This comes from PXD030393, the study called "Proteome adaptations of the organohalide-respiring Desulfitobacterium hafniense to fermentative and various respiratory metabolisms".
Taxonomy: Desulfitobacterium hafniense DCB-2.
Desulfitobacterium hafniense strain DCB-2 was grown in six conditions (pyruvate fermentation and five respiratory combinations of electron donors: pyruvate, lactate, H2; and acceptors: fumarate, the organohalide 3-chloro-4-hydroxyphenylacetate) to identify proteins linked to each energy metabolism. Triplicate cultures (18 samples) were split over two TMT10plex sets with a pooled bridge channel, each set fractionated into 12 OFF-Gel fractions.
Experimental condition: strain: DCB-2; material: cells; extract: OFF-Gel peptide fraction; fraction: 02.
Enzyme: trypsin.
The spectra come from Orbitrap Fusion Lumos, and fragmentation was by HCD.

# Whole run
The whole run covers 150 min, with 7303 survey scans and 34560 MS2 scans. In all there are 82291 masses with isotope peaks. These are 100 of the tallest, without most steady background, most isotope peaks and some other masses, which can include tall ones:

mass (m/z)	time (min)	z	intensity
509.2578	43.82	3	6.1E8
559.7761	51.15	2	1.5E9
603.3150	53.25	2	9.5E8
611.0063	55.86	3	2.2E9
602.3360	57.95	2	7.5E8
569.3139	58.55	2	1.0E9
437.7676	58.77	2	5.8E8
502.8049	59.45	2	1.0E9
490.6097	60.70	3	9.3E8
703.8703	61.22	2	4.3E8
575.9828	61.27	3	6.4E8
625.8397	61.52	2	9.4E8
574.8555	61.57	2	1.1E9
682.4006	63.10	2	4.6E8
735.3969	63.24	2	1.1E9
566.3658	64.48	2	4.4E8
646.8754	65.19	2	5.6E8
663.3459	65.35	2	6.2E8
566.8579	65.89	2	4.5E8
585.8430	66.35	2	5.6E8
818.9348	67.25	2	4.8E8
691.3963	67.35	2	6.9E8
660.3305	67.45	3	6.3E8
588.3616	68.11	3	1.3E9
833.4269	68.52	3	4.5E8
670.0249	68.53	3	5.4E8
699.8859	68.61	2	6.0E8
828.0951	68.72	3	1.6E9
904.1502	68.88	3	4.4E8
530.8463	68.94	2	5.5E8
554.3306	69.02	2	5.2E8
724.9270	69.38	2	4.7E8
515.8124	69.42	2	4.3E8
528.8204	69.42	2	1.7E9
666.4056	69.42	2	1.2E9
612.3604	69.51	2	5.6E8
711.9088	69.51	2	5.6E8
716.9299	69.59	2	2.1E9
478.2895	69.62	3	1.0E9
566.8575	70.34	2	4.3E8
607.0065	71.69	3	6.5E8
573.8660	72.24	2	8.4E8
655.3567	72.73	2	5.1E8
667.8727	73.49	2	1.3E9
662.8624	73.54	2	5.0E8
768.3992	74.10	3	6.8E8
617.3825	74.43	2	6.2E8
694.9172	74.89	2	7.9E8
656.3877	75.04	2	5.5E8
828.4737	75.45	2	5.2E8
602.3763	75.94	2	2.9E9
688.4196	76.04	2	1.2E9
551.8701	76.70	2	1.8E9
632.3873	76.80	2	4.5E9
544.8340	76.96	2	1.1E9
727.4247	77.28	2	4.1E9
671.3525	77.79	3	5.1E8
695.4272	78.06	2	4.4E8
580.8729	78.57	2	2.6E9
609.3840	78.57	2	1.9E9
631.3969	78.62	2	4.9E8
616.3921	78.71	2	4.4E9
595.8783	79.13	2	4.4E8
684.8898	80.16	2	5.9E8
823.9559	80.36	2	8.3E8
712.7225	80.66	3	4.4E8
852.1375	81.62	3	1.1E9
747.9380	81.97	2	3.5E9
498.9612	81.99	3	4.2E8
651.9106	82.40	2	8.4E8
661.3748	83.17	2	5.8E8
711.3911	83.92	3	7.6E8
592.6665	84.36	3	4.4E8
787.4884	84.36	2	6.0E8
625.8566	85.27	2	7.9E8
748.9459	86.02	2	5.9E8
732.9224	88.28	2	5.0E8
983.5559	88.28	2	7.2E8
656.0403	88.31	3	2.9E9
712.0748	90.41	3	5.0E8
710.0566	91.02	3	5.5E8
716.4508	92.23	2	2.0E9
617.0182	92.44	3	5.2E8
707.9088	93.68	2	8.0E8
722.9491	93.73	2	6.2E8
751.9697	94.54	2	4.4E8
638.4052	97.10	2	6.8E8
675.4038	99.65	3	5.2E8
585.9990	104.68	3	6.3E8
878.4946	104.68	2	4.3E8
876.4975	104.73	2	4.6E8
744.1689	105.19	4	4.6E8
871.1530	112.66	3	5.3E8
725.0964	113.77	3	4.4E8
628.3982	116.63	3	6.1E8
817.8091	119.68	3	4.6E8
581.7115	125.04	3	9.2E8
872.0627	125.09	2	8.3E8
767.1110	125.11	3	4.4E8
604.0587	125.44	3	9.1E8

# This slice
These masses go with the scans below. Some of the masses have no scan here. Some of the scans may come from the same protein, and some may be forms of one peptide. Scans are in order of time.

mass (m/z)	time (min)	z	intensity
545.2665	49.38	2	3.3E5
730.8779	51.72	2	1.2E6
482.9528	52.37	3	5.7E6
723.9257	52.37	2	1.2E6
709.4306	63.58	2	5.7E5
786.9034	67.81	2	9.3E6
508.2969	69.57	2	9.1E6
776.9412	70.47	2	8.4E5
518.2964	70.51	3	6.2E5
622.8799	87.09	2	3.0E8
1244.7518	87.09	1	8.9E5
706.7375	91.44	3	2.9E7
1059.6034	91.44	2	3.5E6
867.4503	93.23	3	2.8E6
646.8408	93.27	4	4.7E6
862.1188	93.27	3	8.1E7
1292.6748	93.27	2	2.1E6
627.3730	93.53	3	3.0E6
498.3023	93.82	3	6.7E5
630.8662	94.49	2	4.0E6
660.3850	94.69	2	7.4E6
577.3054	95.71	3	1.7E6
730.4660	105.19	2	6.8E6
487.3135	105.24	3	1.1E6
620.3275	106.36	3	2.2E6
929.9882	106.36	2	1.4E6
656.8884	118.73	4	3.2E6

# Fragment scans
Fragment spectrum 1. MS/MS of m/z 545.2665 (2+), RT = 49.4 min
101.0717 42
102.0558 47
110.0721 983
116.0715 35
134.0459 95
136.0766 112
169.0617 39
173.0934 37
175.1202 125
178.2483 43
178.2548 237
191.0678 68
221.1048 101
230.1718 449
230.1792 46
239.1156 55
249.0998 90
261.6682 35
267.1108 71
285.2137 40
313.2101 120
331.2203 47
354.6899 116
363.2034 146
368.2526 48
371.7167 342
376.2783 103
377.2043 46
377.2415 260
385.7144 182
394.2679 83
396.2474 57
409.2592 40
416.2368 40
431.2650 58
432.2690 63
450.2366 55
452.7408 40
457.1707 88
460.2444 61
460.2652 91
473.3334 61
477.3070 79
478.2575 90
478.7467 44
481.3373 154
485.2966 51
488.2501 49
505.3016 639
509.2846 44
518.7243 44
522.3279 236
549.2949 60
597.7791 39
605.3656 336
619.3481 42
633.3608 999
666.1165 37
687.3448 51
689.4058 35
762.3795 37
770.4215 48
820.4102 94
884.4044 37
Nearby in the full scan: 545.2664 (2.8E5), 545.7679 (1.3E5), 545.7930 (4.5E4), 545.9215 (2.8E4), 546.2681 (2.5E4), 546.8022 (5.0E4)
Annotated peaks: 134.0459 (y1 +D), 191.0678 (y2 +G), 457.1707 (y4 +HE), 377.2415 (b1 +(+229.16)-F), 505.3016 (b2 +Q), 633.3608 (b3 +Q), 770.4215 (b4 +H), 385.7144 (b4++), 450.2366 (b5++ +E), 478.7467 (b6++ +G), 377.2043 (b4-NH3++), 477.3070 (a2), 605.3656 (a3), 239.1156 (int. HE-CO), 249.0998 (int. HE-H2O), 267.1108 (int. HE), 101.0717 (imm Q), 102.0558 (imm E), 110.0721 (imm H), 230.1718 (cleaved tag)
First choice: (+229.16)-FQQHEGD [0.95]

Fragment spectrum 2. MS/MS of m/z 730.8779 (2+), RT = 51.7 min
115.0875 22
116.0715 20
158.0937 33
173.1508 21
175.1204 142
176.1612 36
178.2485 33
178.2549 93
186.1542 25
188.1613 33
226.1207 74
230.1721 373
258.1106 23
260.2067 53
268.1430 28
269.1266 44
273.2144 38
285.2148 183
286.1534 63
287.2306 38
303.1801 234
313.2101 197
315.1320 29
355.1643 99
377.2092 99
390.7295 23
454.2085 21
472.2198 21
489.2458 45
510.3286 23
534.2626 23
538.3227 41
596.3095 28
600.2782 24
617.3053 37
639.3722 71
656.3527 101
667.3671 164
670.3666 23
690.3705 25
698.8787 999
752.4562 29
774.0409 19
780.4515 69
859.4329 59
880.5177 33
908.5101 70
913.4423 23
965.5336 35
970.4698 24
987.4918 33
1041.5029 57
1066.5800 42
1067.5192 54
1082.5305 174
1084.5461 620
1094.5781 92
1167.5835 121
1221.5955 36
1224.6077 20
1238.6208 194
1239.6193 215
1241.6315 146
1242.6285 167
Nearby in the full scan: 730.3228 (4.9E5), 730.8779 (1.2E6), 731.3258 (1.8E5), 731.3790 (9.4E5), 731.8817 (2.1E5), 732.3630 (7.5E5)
Annotated peaks: 175.1204 (y1 +R), 303.1801 (y2 +Q), 489.2458 (y4 +GE), 617.3053 (y5 +Q), 859.4329 (y7 +EL), 987.4918 (y8 +Q), 1084.5461 (y9 +P), 377.2092 (b1 +(+229.16)-M(+15.99)), 158.0937 (y1-NH3), 286.1534 (y2-NH3), 472.2198 (y4-NH3), 600.2782 (y5-NH3), 970.4698 (y8-NH3), 1067.5192 (y9-NH3), 534.2626 (y9-NH3++), 538.3227 (b3-CH4SO), 667.3671 (b4-CH4SO), 780.4515 (b5-CH4SO), 908.5101 (b6-CH4SO), 965.5336 (b7-CH4SO), 1094.5781 (b8-CH4SO), 698.8787 (p-CH4SO++), 315.1320 (int. QGE), 355.1643 (int. PQE), 596.3095 (int. PQELQ), 230.1721 (cleaved tag)
First choice: (+229.16)-M(+15.99)PQELQGEQR [0.99]

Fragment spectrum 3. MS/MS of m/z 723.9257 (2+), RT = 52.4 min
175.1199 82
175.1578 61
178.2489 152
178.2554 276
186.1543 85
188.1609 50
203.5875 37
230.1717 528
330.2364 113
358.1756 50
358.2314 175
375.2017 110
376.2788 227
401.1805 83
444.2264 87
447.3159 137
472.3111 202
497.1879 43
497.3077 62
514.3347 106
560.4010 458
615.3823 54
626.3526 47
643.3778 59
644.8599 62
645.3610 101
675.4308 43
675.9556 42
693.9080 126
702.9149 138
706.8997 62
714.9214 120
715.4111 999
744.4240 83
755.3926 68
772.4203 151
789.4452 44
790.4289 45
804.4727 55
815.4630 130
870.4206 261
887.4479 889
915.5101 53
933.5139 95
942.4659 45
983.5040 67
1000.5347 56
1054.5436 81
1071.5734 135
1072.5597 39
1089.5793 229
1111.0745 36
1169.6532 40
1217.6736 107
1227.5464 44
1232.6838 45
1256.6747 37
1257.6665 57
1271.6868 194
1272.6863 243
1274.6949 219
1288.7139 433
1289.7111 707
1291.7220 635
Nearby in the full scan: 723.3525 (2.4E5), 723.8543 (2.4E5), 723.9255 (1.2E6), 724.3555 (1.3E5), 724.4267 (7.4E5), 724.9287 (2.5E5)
Annotated peaks: 376.2788 (y1 +K(+229.16)), 447.3159 (y2 +A), 560.4010 (y3 +L), 675.4308 (y4 +D), 804.4727 (y5 +E), 933.5139 (y6 +E), 358.2314 (b1 +(+229.16)-Q), 514.3347 (b2 +R), 643.3778 (b3 +E), 772.4203 (b4 +E), 887.4479 (b5 +D), 444.2264 (b5++), 1000.5347 (b6 +L), 1071.5734 (b7 +A), 915.5101 (y6-H2O), 497.3077 (b2-NH3), 626.3526 (b3-NH3), 755.3926 (b4-NH3), 870.4206 (b5-NH3), 983.5040 (b6-NH3), 1054.5436 (b7-NH3), 330.2364 (a1), 615.3823 (a3), 744.4240 (a4), 714.9214 (p-H2O++), 715.4111 (p-NH3++), 230.1717 (cleaved tag)
First choice: (+229.16)-QREEDLAK(+229.16) [0.99]

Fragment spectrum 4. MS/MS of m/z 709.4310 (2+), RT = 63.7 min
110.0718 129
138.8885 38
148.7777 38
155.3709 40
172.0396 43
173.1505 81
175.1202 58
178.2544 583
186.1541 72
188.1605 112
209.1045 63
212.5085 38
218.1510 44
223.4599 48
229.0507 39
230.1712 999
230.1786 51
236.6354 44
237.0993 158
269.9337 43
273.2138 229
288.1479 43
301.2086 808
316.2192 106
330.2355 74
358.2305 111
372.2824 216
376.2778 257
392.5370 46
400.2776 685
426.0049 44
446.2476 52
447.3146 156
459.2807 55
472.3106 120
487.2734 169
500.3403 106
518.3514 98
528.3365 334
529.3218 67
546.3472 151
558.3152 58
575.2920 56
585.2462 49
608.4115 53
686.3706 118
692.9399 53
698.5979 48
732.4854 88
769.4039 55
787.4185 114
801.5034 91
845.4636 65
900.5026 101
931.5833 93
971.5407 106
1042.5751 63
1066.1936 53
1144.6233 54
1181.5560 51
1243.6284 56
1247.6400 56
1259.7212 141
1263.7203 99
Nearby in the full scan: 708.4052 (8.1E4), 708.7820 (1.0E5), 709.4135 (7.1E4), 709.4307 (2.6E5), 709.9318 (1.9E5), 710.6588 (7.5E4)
Annotated peaks: 376.2778 (y1 +K(+229.16)), 447.3146 (y2 +A), 518.3514 (y3 +A), 316.2192 (y4++ +L), 732.4854 (y5 +T), 931.5833 (y7 +AQ), 358.2305 (b1 +(+229.16)-Q), 487.2734 (b2 +E), 558.3152 (b3 +A), 686.3706 (b4 +Q), 787.4185 (b5 +T), 900.5026 (b6 +L), 971.5407 (b7 +A), 1042.5751 (b8 +A), 500.3403 (y3-H2O), 769.4039 (b5-H2O), 330.2355 (a1), 459.2807 (a2), 230.1712 (cleaved tag)
First choice: (+229.16)-QEAQTLAAK(+229.16) [0.99]

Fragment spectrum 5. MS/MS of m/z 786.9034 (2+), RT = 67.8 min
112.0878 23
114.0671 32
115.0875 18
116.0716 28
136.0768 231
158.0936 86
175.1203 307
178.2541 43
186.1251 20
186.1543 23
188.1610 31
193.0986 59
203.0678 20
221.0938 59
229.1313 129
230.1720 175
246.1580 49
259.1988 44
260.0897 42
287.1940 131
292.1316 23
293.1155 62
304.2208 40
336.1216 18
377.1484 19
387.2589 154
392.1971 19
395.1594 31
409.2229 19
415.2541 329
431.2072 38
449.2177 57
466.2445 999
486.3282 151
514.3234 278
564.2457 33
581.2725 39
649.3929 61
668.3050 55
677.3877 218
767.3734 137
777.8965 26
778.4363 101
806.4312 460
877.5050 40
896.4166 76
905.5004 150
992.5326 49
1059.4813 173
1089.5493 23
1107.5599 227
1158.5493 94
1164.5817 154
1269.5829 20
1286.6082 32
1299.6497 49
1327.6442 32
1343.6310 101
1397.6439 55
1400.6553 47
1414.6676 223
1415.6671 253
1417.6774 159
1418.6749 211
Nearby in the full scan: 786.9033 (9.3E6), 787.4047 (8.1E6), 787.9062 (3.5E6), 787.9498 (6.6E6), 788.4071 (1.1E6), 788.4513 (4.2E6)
Annotated peaks: 175.1203 (y1 +R), 246.1580 (y2 +A), 409.2229 (y3 +Y), 466.2445 (y4 +G), 581.2725 (y5 +D), 668.3050 (y6 +S), 767.3734 (y7 +V), 896.4166 (y8 +E), 1059.4813 (y9 +Y), 1158.5493 (y10 +V), 1286.6082 (y11 +Q), 287.1940 (b1 +(+229.16)-G), 415.2541 (b2 +Q), 514.3234 (b3 +V), 677.3877 (b4 +Y), 806.4312 (b5 +E), 905.5004 (b6 +V), 992.5326 (b7 +S), 1107.5599 (b8 +D), 1164.5817 (b9 +G), 1327.6442 (b10 +Y), 158.0936 (y1-NH3), 229.1313 (y2-NH3), 392.1971 (y3-NH3), 449.2177 (y4-NH3), 564.2457 (y5-NH3), 1269.5829 (y11-NH3), 1089.5493 (b8-H2O), 259.1988 (a1), 387.2589 (a2), 486.3282 (a3), 649.3929 (a4), 778.4363 (a5), 877.5050 (a6), 1299.6497 (a10), 777.8965 (p-H2O++), 193.0986 (int. GY-CO), 203.0678 (int. SD), 221.0938 (int. GY), 260.0897 (int. SDG), 292.1316 (int. GYA), 293.1155 (int. YE), 336.1216 (int. DGY), 112.0878 (imm R-NH3), 136.0768 (imm Y), 230.1720 (cleaved tag)
First choice: (+229.16)-GQVYEVSDGYAR [0.99]

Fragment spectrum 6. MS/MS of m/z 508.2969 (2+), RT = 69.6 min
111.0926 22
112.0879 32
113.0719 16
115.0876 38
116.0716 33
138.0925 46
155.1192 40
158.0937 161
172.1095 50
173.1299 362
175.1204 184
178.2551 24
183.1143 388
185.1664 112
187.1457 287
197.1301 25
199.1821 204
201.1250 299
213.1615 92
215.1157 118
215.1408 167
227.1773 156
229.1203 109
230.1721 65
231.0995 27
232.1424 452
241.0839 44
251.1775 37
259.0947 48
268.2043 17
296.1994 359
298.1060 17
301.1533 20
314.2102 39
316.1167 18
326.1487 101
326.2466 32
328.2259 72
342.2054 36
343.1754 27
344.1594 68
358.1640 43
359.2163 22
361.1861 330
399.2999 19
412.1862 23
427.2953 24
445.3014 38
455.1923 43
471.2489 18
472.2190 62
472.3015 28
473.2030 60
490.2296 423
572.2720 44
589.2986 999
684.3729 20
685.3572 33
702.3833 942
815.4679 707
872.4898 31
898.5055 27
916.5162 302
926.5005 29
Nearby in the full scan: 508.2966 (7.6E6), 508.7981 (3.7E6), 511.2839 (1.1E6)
Annotated peaks: 175.1204 (y1 +R), 232.1424 (y2 +G), 361.1861 (y3 +E), 490.2296 (y4 +E), 589.2986 (y5 +V), 702.3833 (y6 +L), 815.4679 (y7 +L), 916.5162 (y8 +T), 201.1250 (b2 +VT), 314.2102 (b3 +L), 427.2953 (b4 +L), 158.0937 (y1-NH3), 215.1157 (y2-NH3), 343.1754 (y3-H2O), 344.1594 (y3-NH3), 472.2190 (y4-H2O), 473.2030 (y4-NH3), 572.2720 (y5-NH3), 684.3729 (y6-H2O), 685.3572 (y6-NH3), 898.5055 (y8-H2O), 183.1143 (b2-H2O), 296.1994 (b3-H2O), 173.1299 (a2), 399.2999 (a4), 185.1664 (int. LV-CO), 187.1457 (int. TL-CO), 197.1301 (int. TL-H2O), 199.1821 (int. LL-CO), 213.1615 (int. LV), 215.1408 (int. TL), 227.1773 (int. LL), 229.1203 (int. VE), 231.0995 (int. EE-CO), 241.0839 (int. EE-H2O), 259.0947 (int. EE), 298.1060 (int. EEG-H2O), 316.1167 (int. EEG), 326.2466 (int. LLV), 328.2259 (int. TLL), 342.2054 (int. LVE), 358.1640 (int. VEE), 471.2489 (int. LVEE), 112.0879 (imm R-NH3)
First choice: VTLLVEEGR [0.99]

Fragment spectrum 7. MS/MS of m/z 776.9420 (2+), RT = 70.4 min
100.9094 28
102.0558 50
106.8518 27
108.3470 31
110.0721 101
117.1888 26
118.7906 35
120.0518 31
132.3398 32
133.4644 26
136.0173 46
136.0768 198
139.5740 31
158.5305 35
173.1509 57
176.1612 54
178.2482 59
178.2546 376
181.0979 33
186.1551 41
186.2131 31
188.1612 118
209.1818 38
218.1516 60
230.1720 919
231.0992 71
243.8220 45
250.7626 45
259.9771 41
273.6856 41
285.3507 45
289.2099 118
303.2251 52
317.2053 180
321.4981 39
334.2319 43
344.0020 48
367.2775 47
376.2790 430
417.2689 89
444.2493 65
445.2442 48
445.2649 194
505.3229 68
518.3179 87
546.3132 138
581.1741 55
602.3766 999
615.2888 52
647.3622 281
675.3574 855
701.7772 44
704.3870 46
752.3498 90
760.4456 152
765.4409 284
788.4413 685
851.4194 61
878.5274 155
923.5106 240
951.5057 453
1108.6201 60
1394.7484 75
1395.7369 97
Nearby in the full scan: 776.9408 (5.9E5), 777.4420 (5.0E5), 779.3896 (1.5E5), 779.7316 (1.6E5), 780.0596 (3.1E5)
Annotated peaks: 376.2790 (y1 +K(+229.16)), 505.3229 (y2 +E), 602.3766 (y3 +P), 765.4409 (y4 +Y), 878.5274 (y5 +L), 1108.6201 (y7 +TE), 317.2053 (b1 +(+229.16)-S), 445.2649 (b2 +Q), 546.3132 (b3 +T), 675.3574 (b4 +E), 788.4413 (b5 +L), 951.5057 (b6 +Y), 289.2099 (a1), 417.2689 (a2), 518.3179 (a3), 647.3622 (a4), 760.4456 (a5), 923.5106 (a6), 231.0992 (int. TE), 102.0558 (imm E), 136.0768 (imm Y), 230.1720 (cleaved tag)
First choice: (+229.16)-SQTELYPEK(+229.16) [0.99]

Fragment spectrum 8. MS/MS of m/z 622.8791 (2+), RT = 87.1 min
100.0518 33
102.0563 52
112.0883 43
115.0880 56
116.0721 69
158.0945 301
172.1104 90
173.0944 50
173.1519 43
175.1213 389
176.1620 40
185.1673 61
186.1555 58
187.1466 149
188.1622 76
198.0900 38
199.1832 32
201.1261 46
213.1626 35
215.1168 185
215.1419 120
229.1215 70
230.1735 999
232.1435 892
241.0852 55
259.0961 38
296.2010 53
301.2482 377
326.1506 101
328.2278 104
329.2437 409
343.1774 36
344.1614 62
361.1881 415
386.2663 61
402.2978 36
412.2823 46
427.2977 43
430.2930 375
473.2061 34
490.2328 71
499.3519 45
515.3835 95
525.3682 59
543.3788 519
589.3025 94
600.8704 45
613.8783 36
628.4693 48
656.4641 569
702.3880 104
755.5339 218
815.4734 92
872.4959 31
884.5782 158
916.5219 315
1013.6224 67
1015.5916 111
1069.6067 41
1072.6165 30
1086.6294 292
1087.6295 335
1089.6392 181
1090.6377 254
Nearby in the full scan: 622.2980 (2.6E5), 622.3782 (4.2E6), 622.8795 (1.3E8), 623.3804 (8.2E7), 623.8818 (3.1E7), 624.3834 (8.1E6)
Against scan 6, the neutral mass is about 229.16 Da heavier. The peaks in common include scan 6's y1, y2, y3, y4, y5, y6, y7 and y8. Moved by the same mass: that scan's b2 to 430.2930, b3 to 543.3788, b4 to 656.4641.
Annotated peaks: 175.1213 (y1 +R), 232.1435 (y2 +G), 361.1881 (y3 +E), 490.2328 (y4 +E), 589.3025 (y5 +V), 702.3880 (y6 +L), 815.4734 (y7 +L), 916.5219 (y8 +T), 329.2437 (b1 +(+229.16)-V), 430.2930 (b2 +T), 543.3788 (b3 +L), 656.4641 (b4 +L), 755.5339 (b5 +V), 884.5782 (b6 +E), 1013.6224 (b7 +E), 158.0945 (y1-NH3), 215.1168 (y2-NH3), 343.1774 (y3-H2O), 344.1614 (y3-NH3), 473.2061 (y4-NH3), 412.2823 (b2-H2O), 525.3682 (b3-H2O), 301.2482 (a1), 402.2978 (a2), 515.3835 (a3), 628.4693 (a4), 613.8783 (p-H2O++), 185.1673 (int. LV-CO), 187.1466 (int. TL-CO), 201.1261 (int. VE-CO), 213.1626 (int. LV), 215.1419 (int. TL), 229.1215 (int. VE), 241.0852 (int. EE-H2O), 259.0961 (int. EE), 328.2278 (int. TLL), 427.2977 (int. TLLV), 102.0563 (imm E), 112.0883 (imm R-NH3), 230.1735 (cleaved tag)
First choice: (+229.16)-VTLLVEEGR [0.99]

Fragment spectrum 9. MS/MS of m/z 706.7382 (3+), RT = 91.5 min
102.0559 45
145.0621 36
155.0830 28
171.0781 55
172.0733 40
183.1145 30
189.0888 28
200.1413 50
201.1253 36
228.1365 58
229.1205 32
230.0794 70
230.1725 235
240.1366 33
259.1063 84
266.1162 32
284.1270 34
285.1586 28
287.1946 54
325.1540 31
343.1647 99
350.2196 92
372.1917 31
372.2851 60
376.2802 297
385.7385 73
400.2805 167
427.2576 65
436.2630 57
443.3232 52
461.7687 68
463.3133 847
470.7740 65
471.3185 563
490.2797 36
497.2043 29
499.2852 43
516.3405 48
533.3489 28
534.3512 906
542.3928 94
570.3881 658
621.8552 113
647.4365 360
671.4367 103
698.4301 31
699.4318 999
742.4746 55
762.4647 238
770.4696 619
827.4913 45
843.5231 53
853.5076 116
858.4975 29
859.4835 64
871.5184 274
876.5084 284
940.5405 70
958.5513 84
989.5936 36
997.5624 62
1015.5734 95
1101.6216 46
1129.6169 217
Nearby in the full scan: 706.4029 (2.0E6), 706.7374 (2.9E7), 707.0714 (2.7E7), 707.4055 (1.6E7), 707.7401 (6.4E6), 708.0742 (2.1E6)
Annotated peaks: 376.2802 (y1 +K(+229.16)), 463.3133 (y2 +S), 534.3512 (y3 +A), 647.4365 (y4 +L), 762.4647 (y5 +D), 876.5084 (y6 +N), 989.5936 (y7 +L), 287.1946 (b1 +(+229.16)-G), 400.2805 (b2 +L), 471.3185 (b3 +A), 570.3881 (b4 +V), 699.4318 (b5 +E), 770.4696 (b6 +A), 871.5184 (b7 +T), 958.5513 (b8 +S), 1015.5734 (b9 +G), 1129.6169 (b10 +N), 516.3405 (y3-H2O), 858.4975 (y6-H2O), 859.4835 (y6-NH3), 853.5076 (b7-H2O), 940.5405 (b8-H2O), 997.5624 (b9-H2O), 372.2851 (a2), 443.3232 (a3), 542.3928 (a4), 671.4367 (a5), 742.4746 (a6), 843.5231 (a7), 1101.6216 (a10), 145.0621 (int. SG), 171.0781 (int. TS-H2O), 172.0733 (int. GN), 189.0888 (int. TS), 200.1413 (int. NL-CO), 201.1253 (int. VE-CO), 228.1365 (int. NL), 229.1205 (int. VE), 230.0794 (int. ND), 259.1063 (int. SGN), 285.1586 (int. GNL), 343.1647 (int. LND), 372.1917 (int. SGNL), 102.0559 (imm E), 230.1725 (cleaved tag)
First choice: (+229.16)-GLAVEATSGNLNDLASK(+229.16) [0.99]

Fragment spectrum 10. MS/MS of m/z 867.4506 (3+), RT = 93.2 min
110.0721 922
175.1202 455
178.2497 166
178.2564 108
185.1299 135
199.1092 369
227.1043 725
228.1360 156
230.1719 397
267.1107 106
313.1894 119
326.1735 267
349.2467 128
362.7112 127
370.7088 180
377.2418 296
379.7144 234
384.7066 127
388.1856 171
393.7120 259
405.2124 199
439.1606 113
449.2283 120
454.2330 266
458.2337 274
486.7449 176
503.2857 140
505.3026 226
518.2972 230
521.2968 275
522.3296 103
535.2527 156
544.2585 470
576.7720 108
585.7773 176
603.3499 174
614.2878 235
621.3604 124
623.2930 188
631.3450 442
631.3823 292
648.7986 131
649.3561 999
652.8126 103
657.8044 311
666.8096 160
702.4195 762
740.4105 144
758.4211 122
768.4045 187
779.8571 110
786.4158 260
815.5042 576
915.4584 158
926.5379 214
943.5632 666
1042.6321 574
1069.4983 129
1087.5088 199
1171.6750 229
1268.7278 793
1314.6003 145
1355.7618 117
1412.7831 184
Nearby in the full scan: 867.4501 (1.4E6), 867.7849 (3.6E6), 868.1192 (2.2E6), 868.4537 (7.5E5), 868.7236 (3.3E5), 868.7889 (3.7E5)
Annotated peaks: no assignments
First choice: no reliable match

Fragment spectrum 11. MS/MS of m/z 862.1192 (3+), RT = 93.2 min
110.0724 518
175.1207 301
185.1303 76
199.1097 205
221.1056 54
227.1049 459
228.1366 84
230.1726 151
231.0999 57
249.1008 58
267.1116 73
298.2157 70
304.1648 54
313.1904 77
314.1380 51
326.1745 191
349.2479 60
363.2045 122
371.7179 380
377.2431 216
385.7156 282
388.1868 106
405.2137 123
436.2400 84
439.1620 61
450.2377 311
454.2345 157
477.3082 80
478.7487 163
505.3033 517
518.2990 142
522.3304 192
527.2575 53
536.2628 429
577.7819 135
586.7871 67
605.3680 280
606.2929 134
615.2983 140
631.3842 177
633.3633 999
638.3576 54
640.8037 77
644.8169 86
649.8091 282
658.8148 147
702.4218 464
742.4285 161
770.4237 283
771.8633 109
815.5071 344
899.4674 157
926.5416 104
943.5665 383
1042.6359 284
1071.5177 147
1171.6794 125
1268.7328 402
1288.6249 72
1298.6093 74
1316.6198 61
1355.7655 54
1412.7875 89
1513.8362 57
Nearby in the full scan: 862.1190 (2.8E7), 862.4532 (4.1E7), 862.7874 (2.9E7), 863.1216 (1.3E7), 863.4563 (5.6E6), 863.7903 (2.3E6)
Relative to scan 1, the neutral mass is about 1494.82 Da heavier. Recurring here: scan 1's b1, b2, b3, b4, b4++, b5++ and b6++.
Annotated peaks: 175.1207 (y1 +R), 304.1648 (y2 +E), 405.2137 (y3 +T), 518.2990 (y4 +L), 631.3842 (y5 +L), 702.4218 (y6 +A), 815.5071 (y7 +I), 943.5665 (y8 +Q), 1042.6359 (y9 +V), 1171.6794 (y10 +E), 1268.7328 (y11 +P), 1355.7655 (y12 +S), 1412.7875 (y13 +G), 1513.8362 (y14 +T), 377.2431 (b1 +(+229.16)-F), 505.3033 (b2 +Q), 633.3633 (b3 +Q), 770.4237 (b4 +H), 385.7156 (b4++), 899.4674 (b5 +E), 450.2377 (b5++), 478.7487 (b6++ +G), 1071.5177 (b7 +D), 536.2628 (b7++), 586.7871 (b8++ +T), 615.2983 (b9++ +G), 1316.6198 (b10 +S), 658.8148 (b10++), 771.8633 (b12++ +PE), 388.1868 (y3-NH3), 926.5416 (y8-NH3), 527.2575 (b7-H2O++), 577.7819 (b8-H2O++), 606.2929 (b9-H2O++), 1298.6093 (b10-H2O), 649.8091 (b10-H2O++), 349.2479 (a1), 477.3082 (a2), 605.3680 (a3), 742.4285 (a4), 1288.6249 (a10), 185.1303 (int. IA), 199.1097 (int. PE-CO), 227.1049 (int. PE), 228.1366 (int. VQ), 231.0999 (int. TE), 249.1008 (int. HE-H2O), 267.1116 (int. HE), 298.2157 (int. IAL), 313.1904 (int. QIA), 314.1380 (int. SPE), 326.1745 (int. PEV), 439.1620 (int. HEGD), 454.2345 (int. PEVQ), 638.3576 (int. PEVQIA), 110.0724 (imm H), 230.1726 (cleaved tag)
First choice: (+229.16)-FQQHEGDTGSPEVQIALLTER [0.99]

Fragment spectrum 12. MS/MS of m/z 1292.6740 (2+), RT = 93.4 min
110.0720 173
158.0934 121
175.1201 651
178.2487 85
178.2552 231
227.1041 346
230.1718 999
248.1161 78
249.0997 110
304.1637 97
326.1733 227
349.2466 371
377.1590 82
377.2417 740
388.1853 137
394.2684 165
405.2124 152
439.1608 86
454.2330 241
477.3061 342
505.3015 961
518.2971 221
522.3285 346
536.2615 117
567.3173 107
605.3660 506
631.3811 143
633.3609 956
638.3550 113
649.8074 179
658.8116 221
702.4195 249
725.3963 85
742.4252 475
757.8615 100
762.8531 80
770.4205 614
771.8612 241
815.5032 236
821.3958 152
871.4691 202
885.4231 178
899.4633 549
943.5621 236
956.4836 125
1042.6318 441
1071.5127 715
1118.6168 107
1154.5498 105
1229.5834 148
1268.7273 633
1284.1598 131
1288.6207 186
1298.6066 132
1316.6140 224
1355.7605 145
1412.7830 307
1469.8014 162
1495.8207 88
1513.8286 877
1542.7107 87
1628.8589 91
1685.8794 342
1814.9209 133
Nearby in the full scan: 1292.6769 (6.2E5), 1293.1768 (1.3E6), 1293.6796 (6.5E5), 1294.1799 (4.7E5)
The same neutral mass as scan 11, in a different charge state and at about the same time. Recurring here: that scan's y6, y7, y8, y9, y11, y12, y13 and y14.
Annotated peaks: 175.1201 (y1 +R), 304.1637 (y2 +E), 405.2124 (y3 +T), 518.2971 (y4 +L), 631.3811 (y5 +L), 702.4195 (y6 +A), 815.5032 (y7 +I), 943.5621 (y8 +Q), 1042.6318 (y9 +V), 1268.7273 (y11 +PE), 1355.7605 (y12 +S), 1412.7830 (y13 +G), 1513.8286 (y14 +T), 1628.8589 (y15 +D), 1685.8794 (y16 +G), 1814.9209 (y17 +E), 377.2417 (b1 +(+229.16)-F), 505.3015 (b2 +Q), 633.3609 (b3 +Q), 770.4205 (b4 +H), 899.4633 (b5 +E), 956.4836 (b6 +G), 1071.5127 (b7 +D), 1229.5834 (b9 +TG), 1316.6140 (b10 +S), 658.8116 (b10++), 1542.7107 (b12 +PE), 771.8612 (b12++), 821.3958 (b13++ +V), 885.4231 (b14++ +Q), 158.0934 (y1-NH3), 388.1853 (y3-NH3), 1495.8207 (y14-H2O), 1154.5498 (b8-H2O), 1298.6066 (b10-H2O), 649.8074 (b10-H2O++), 762.8531 (b12-H2O++), 349.2466 (a1), 477.3061 (a2), 605.3660 (a3), 742.4252 (a4), 871.4691 (a5), 1288.6207 (a10), 1284.1598 (p-NH3++), 227.1041 (int. PE), 326.1733 (int. PEV), 439.1608 (int. HEGD), 454.2330 (int. PEVQ), 567.3173 (int. PEVQI), 638.3550 (int. PEVQIA), 110.0720 (imm H), 230.1718 (cleaved tag)
First choice: (+229.16)-FQQHEGDTGSPEVQIALLTER [0.99]

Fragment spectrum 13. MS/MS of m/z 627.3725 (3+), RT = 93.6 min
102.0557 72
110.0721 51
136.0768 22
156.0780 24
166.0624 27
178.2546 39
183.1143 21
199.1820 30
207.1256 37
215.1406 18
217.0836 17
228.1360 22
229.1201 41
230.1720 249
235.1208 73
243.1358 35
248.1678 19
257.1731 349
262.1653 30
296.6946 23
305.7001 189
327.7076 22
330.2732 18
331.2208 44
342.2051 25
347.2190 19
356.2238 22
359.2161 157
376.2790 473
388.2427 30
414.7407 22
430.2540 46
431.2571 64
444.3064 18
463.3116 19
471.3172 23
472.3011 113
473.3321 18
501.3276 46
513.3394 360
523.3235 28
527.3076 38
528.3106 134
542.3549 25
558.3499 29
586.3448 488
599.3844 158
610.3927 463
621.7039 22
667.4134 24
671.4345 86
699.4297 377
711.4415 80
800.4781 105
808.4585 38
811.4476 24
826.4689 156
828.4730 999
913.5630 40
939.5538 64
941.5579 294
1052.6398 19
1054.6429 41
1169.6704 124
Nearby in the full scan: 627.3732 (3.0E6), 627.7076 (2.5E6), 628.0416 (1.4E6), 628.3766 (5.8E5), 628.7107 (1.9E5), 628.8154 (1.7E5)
Annotated peaks: 376.2790 (y1 +K(+229.16)), 513.3394 (y2 +H), 257.1731 (y2++), 610.3927 (y3 +P), 305.7001 (y3++), 711.4415 (y4 +T), 356.2238 (y4++), 826.4689 (y5 +D), 939.5538 (y6 +I), 1052.6398 (y7 +I), 359.2161 (b1 +(+229.16)-E), 472.3011 (b2 +L), 586.3448 (b3 +N), 699.4297 (b4 +L), 828.4730 (b5 +E), 941.5579 (b6 +I), 1054.6429 (b7 +I), 1169.6704 (b8 +D), 347.2190 (y4-H2O++), 808.4585 (y5-H2O), 811.4476 (b5-NH3), 331.2208 (a1), 444.3064 (a2), 558.3499 (a3), 671.4345 (a4), 800.4781 (a5), 913.5630 (a6), 621.7039 (p-NH3+++), 207.1256 (int. PH-CO), 215.1406 (int. LE-CO), 217.0836 (int. DT), 228.1360 (int. LN), 229.1201 (int. ID), 235.1208 (int. PH), 243.1358 (int. LE), 342.2051 (int. IID), 102.0557 (imm E), 110.0721 (imm H), 230.1720 (cleaved tag)
First choice: (+229.16)-ELNLEIIDTPHK(+229.16) [0.99]

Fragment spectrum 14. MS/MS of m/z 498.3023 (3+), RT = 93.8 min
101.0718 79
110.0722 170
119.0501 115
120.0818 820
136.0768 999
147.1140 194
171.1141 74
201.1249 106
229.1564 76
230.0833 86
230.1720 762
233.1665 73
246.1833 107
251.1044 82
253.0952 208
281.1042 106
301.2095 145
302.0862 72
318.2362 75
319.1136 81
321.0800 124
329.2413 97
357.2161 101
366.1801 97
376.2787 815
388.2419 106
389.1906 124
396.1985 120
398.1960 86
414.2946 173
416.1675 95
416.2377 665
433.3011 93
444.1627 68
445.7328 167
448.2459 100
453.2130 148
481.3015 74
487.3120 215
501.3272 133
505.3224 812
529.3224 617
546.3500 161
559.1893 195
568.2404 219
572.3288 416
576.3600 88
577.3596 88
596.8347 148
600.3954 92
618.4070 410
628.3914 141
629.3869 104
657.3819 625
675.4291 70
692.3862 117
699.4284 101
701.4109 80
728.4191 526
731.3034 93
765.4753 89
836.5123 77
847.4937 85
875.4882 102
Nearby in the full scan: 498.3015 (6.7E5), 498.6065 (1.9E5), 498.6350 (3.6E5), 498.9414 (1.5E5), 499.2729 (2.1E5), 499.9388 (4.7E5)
Annotated peaks: 376.2787 (y1 +K(+229.16)), 505.3224 (y2 +E), 618.4070 (y3 +I), 765.4753 (y4 +F), 836.5123 (y5 +A), 416.2377 (b2 +(+229.16)-GE), 529.3224 (b3 +I), 657.3819 (b4 +Q), 728.4191 (b5 +A), 875.4882 (b6 +F), 487.3120 (y2-H2O), 600.3954 (y3-H2O), 388.2419 (a2), 501.3272 (a3), 629.3869 (a4), 847.4937 (a6), 101.0718 (imm Q), 120.0818 (imm F), 230.1720 (cleaved tag)
First choice: (+229.16)-GEIQAFIEK(+229.16) [0.99]

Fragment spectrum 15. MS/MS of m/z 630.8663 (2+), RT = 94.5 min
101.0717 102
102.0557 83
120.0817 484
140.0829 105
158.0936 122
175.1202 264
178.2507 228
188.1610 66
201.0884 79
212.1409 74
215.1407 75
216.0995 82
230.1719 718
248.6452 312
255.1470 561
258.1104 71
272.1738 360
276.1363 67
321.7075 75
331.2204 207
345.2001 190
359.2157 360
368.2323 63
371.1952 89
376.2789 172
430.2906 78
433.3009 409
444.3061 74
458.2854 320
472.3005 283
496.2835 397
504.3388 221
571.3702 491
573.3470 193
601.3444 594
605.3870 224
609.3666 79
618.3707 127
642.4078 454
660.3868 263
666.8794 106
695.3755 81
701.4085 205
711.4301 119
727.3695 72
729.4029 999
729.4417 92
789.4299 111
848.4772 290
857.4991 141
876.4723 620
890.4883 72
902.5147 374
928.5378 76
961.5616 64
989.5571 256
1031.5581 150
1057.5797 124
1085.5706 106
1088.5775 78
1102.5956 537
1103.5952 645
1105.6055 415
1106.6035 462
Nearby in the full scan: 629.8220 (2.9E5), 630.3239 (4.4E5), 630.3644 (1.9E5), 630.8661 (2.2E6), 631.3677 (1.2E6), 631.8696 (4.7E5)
Annotated peaks: 175.1202 (y1 +R), 272.1738 (y2 +P), 660.3868 (y5 +QFL), 789.4299 (y6 +E), 902.5147 (y7 +L), 359.2157 (b1 +(+229.16)-E), 472.3005 (b2 +L), 601.3444 (b3 +E), 729.4029 (b4 +Q), 876.4723 (b5 +F), 989.5571 (b6 +L), 158.0936 (y1-NH3), 255.1470 (y2-NH3), 368.2323 (y3-NH3), 331.2204 (a1), 444.3061 (a2), 573.3470 (a3), 701.4085 (a4), 848.4772 (a5), 961.5616 (a6), 258.1104 (int. EQ), 276.1363 (int. QF), 371.1952 (int. LEQ), 101.0717 (imm Q), 102.0557 (imm E), 120.0817 (imm F), 230.1719 (cleaved tag)
First choice: (+229.16)-ELEQFLPR [0.99]

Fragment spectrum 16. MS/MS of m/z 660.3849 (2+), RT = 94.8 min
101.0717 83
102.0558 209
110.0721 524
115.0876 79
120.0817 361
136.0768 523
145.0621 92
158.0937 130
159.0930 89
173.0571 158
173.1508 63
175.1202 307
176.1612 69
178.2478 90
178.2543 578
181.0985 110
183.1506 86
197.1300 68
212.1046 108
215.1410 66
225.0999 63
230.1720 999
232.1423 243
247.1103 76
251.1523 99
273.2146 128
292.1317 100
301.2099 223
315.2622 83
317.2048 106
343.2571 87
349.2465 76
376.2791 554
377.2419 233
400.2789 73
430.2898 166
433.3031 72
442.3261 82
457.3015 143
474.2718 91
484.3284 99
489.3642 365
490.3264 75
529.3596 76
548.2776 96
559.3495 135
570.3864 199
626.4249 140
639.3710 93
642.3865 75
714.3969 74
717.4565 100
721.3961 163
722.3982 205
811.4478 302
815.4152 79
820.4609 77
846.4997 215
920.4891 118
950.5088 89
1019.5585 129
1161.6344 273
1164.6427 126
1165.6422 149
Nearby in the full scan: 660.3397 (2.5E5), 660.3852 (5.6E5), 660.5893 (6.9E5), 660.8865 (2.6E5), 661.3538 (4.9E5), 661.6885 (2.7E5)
Annotated peaks: 175.1202 (y1 +R), 232.1423 (y2 +G), 474.2718 (y4 +IE), 920.4891 (y8), 1019.5585 (y9 +V), 301.2099 (b1 +(+229.16)-A), 400.2789 (b2 +V), 457.3015 (b3 +G), 570.3864 (b4 +I), 717.4565 (b5 +F), 846.4997 (b6 +E), 158.0937 (y1-NH3), 273.2146 (a1), 102.0558 (imm E), 120.0817 (imm F), 230.1720 (cleaved tag)
First choice: (+229.16)-AVGIFEIEGR [0.99]

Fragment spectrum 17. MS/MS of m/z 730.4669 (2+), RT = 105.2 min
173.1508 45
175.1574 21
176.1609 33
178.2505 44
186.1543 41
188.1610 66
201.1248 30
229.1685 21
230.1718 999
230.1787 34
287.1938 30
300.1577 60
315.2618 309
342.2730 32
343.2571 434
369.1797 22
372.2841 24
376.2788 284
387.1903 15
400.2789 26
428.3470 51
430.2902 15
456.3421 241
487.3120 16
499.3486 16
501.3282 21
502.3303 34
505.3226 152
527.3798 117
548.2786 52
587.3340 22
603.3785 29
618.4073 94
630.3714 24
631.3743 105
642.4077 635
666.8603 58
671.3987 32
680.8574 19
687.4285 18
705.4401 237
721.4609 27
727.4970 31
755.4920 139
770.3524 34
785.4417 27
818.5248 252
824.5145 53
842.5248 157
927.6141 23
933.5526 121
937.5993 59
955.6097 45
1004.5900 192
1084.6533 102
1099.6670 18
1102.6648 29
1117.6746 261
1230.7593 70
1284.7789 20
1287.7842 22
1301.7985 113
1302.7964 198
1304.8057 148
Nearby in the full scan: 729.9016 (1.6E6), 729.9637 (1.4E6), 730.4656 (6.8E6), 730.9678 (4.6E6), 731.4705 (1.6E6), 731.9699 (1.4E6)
Annotated peaks: 376.2788 (y1 +K(+229.16)), 505.3226 (y2 +E), 618.4073 (y3 +L), 705.4401 (y4 +S), 818.5248 (y5 +I), 933.5526 (y6 +D), 1004.5900 (y7 +A), 1117.6746 (y8 +L), 343.2571 (b1 +(+229.16)-I), 456.3421 (b2 +L), 527.3798 (b3 +A), 642.4077 (b4 +D), 755.4920 (b5 +I), 842.5248 (b6 +S), 955.6097 (b7 +L), 1084.6533 (b8 +E), 487.3120 (y2-H2O), 687.4285 (y4-H2O), 1099.6670 (y8-H2O), 824.5145 (b6-H2O), 937.5993 (b7-H2O), 315.2618 (a1), 428.3470 (a2), 727.4970 (a5), 927.6141 (a7), 721.4609 (p-H2O++), 201.1248 (int. IS), 300.1577 (int. LAD), 387.1903 (int. ADIS), 230.1718 (cleaved tag)
First choice: (+229.16)-ILADISLEK(+229.16) [0.99]

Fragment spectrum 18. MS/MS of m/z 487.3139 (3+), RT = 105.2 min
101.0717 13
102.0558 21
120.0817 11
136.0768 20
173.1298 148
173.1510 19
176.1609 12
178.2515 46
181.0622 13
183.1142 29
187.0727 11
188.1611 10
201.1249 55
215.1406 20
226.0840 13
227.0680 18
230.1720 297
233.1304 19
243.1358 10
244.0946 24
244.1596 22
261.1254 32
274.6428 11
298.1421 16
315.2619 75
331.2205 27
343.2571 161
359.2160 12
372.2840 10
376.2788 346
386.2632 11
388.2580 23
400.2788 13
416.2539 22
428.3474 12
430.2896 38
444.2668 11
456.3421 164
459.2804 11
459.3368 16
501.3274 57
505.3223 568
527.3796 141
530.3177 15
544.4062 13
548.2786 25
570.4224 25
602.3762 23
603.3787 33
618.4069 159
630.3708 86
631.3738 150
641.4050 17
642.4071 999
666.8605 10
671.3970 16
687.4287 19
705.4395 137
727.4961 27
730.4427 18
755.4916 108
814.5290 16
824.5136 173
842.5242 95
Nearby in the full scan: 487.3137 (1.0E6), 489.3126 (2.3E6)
Same neutral mass as scan 17, in a different charge state and at about the same time. Shared peaks include that scan's b3, b4, b5, b6, y1, y2, y3 and y4.
Annotated peaks: 376.2788 (y1 +K(+229.16)), 505.3223 (y2 +E), 618.4069 (y3 +L), 705.4395 (y4 +S), 343.2571 (b1 +(+229.16)-I), 456.3421 (b2 +L), 527.3796 (b3 +A), 642.4071 (b4 +D), 755.4916 (b5 +I), 842.5242 (b6 +S), 244.1596 (y2-H2O++), 687.4287 (y4-H2O), 824.5136 (b6-H2O), 315.2619 (a1), 428.3474 (a2), 727.4961 (a5), 814.5290 (a6), 173.1298 (int. IS-CO), 183.1142 (int. IS-H2O), 187.0727 (int. AD), 201.1249 (int. IS), 215.1406 (int. LE-CO), 243.1358 (int. LE), 102.0558 (imm E), 230.1720 (cleaved tag)
First choice: (+229.16)-ILADISLEK(+229.16) [0.99]

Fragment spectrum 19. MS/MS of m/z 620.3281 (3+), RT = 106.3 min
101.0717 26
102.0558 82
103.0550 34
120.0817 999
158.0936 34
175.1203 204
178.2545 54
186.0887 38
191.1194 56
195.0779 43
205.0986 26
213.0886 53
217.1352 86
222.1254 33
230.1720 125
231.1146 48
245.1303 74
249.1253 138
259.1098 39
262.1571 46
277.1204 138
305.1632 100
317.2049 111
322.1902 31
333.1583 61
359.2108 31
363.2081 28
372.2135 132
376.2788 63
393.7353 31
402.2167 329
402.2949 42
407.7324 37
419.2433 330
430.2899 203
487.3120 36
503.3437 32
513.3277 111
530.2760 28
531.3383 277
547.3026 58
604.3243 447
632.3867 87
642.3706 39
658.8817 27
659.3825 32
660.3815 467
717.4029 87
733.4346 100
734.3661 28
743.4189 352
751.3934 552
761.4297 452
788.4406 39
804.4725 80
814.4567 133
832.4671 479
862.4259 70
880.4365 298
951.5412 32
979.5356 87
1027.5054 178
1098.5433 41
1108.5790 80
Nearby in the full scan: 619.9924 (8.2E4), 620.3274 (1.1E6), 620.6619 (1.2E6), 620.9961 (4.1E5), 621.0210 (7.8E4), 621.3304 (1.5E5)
Annotated peaks: 175.1203 (y1 +R), 322.1902 (y2 +F), 419.2433 (y3 +P), 547.3026 (y4 +Q), 604.3243 (y5 +G), 751.3934 (y6 +F), 880.4365 (y7 +E), 1027.5054 (y8 +F), 1098.5433 (y9 +A), 317.2049 (b1 +(+229.16)-S), 430.2899 (b2 +L), 531.3383 (b3 +T), 660.3815 (b4 +E), 761.4297 (b5 +T), 832.4671 (b6 +A), 979.5356 (b7 +F), 1108.5790 (b8 +E), 158.0936 (y1-NH3), 305.1632 (y2-NH3), 402.2167 (y3-NH3), 530.2760 (y4-NH3), 734.3661 (y6-NH3), 862.4259 (y7-H2O), 513.3277 (b3-H2O), 642.3706 (b4-H2O), 743.4189 (b5-H2O), 814.4567 (b6-H2O), 402.2949 (a2), 503.3437 (a3), 632.3867 (a4), 733.4346 (a5), 804.4725 (a6), 951.5412 (a7), 186.0887 (int. GQ), 205.0986 (int. FG), 217.1352 (int. PF-CO), 245.1303 (int. PF), 249.1253 (int. FE-CO), 259.1098 (int. FE-H2O), 277.1204 (int. FE), 333.1583 (int. FGQ), 101.0717 (imm Q), 102.0558 (imm E), 120.0817 (imm F), 230.1720 (cleaved tag)
First choice: (+229.16)-SLTETAFEFGQPFR [0.99]

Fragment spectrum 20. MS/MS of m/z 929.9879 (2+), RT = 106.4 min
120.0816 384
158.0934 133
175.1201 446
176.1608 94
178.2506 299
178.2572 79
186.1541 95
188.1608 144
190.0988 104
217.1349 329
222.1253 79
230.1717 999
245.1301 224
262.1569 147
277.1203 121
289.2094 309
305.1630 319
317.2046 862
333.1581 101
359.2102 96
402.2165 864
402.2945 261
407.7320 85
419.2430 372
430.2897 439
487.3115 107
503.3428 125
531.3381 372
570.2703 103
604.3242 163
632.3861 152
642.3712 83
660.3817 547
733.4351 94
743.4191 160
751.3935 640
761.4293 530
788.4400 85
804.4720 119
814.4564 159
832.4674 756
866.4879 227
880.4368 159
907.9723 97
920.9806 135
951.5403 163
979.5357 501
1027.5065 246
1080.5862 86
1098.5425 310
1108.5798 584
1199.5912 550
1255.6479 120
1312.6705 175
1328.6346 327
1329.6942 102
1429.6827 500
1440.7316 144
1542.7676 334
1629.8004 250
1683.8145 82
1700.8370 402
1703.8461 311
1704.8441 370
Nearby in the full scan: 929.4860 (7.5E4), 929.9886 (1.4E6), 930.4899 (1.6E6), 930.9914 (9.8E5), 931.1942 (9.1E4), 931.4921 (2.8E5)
Same neutral mass as scan 19, at another charge and at about the same time. Recurring here: that scan's b8, y1, y3, y5, y6, y7, y8 and y9.
Annotated peaks: 175.1201 (y1 +R), 419.2430 (y3 +PF), 604.3242 (y5 +GQ), 751.3935 (y6 +F), 880.4368 (y7 +E), 1027.5065 (y8 +F), 1098.5425 (y9 +A), 1199.5912 (y10 +T), 1328.6346 (y11 +E), 1429.6827 (y12 +T), 1542.7676 (y13 +L), 317.2046 (b1 +(+229.16)-S), 430.2897 (b2 +L), 531.3381 (b3 +T), 660.3817 (b4 +E), 761.4293 (b5 +T), 832.4674 (b6 +A), 979.5357 (b7 +F), 1108.5798 (b8 +E), 1255.6479 (b9 +F), 1312.6705 (b10 +G), 1440.7316 (b11 +Q), 158.0934 (y1-NH3), 305.1630 (y2-NH3), 402.2165 (y3-NH3), 642.3712 (b4-H2O), 743.4191 (b5-H2O), 814.4564 (b6-H2O), 289.2094 (a1), 402.2945 (a2), 503.3428 (a3), 632.3861 (a4), 733.4351 (a5), 804.4720 (a6), 951.5403 (a7), 1080.5862 (a8), 920.9806 (p-H2O++), 217.1349 (int. PF-CO), 245.1301 (int. PF), 277.1203 (int. FE), 333.1581 (int. FGQ), 120.0816 (imm F), 230.1717 (cleaved tag)
First choice: (+229.16)-SLTETAFEFGQPFR [0.99]

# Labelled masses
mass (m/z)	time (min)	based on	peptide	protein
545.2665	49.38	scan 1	(+229.16)-FQQHEGD	rpsO
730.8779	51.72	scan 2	(+229.16)-M(+15.99)PQELQGEQR	YgjP-like metallopeptidase domain-containing protein (B8G1R7)
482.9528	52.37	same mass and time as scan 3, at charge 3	(+229.16)-QREEDLAK(+229.16)	Peptidase M23 (B8FYY3)
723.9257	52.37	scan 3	(+229.16)-QREEDLAK(+229.16)	Peptidase M23 (B8FYY3)
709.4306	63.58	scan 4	(+229.16)-QEAQTLAAK(+229.16)	rplI
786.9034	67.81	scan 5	(+229.16)-GQVYEVSDGYAR	rplI
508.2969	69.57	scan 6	VTLLVEEGR	hpf
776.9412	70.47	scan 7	(+229.16)-SQTELYPEK(+229.16)	Methyltransferase domain-containing protein (B8FUJ4)
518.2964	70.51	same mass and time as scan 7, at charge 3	(+229.16)-SQTELYPEK(+229.16)	Methyltransferase domain-containing protein (B8FUJ4)
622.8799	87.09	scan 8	(+229.16)-VTLLVEEGR	hpf
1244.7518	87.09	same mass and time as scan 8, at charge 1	(+229.16)-VTLLVEEGR	hpf
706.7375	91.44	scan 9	(+229.16)-GLAVEATSGNLNDLASK(+229.16)	rplI
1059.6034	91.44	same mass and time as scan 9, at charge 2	(+229.16)-GLAVEATSGNLNDLASK(+229.16)	rplI
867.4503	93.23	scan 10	unassigned	-
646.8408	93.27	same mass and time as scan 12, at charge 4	(+229.16)-FQQHEGDTGSPEVQIALLTER	rpsO
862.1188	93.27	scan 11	(+229.16)-FQQHEGDTGSPEVQIALLTER	rpsO
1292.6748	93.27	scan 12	(+229.16)-FQQHEGDTGSPEVQIALLTER	rpsO
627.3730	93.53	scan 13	(+229.16)-ELNLEIIDTPHK(+229.16)	YgjP-like metallopeptidase domain-containing protein (B8G1R7)
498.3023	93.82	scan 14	(+229.16)-GEIQAFIEK(+229.16)	YgjP-like metallopeptidase domain-containing protein (B8G1R7)
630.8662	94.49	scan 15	(+229.16)-ELEQFLPR	Methyltransferase domain-containing protein (B8FUJ4)
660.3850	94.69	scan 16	(+229.16)-AVGIFEIEGR	Methyltransferase domain-containing protein (B8FUJ4)
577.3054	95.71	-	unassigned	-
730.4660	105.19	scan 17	(+229.16)-ILADISLEK(+229.16)	Peptidase M23 (B8FYY3)
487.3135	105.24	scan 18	(+229.16)-ILADISLEK(+229.16)	Peptidase M23 (B8FYY3)
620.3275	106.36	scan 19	(+229.16)-SLTETAFEFGQPFR	Methyltransferase domain-containing protein (B8FUJ4)
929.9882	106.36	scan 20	(+229.16)-SLTETAFEFGQPFR	Methyltransferase domain-containing protein (B8FUJ4)
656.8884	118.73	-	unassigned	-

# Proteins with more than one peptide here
- Scans 1, 11 and 12: 2 peptides of Small ribosomal subunit protein uS15 (rpsO, Q24UJ1). These scans cover residues 14-34 of its 88 residues.
- Scans 2, 13 and 14: 3 peptides of YgjP-like metallopeptidase domain-containing protein (Dhaf_0373, B8G1R7). These scans cover residues 45-53, 88-99 and 116-125 of its 242 residues.
- Scans 3, 17 and 18: 2 peptides of Peptidase M23 (Dhaf_4740, B8FYY3). These scans cover residues 101-108 and 158-166 of its 377 residues.
- Scans 4, 5 and 9: 3 peptides of Large ribosomal subunit protein bL9 (rplI, B8G0I9). These scans cover residues 16-27, 34-50 and 63-71 of its 148 residues.
- Scans 7, 15, 16, 19 and 20: 4 peptides of Methyltransferase domain-containing protein (Dhaf_4259, B8FUJ4). These scans cover residues 112-119, 131-139, 163-176 and 222-231 of its 232 residues.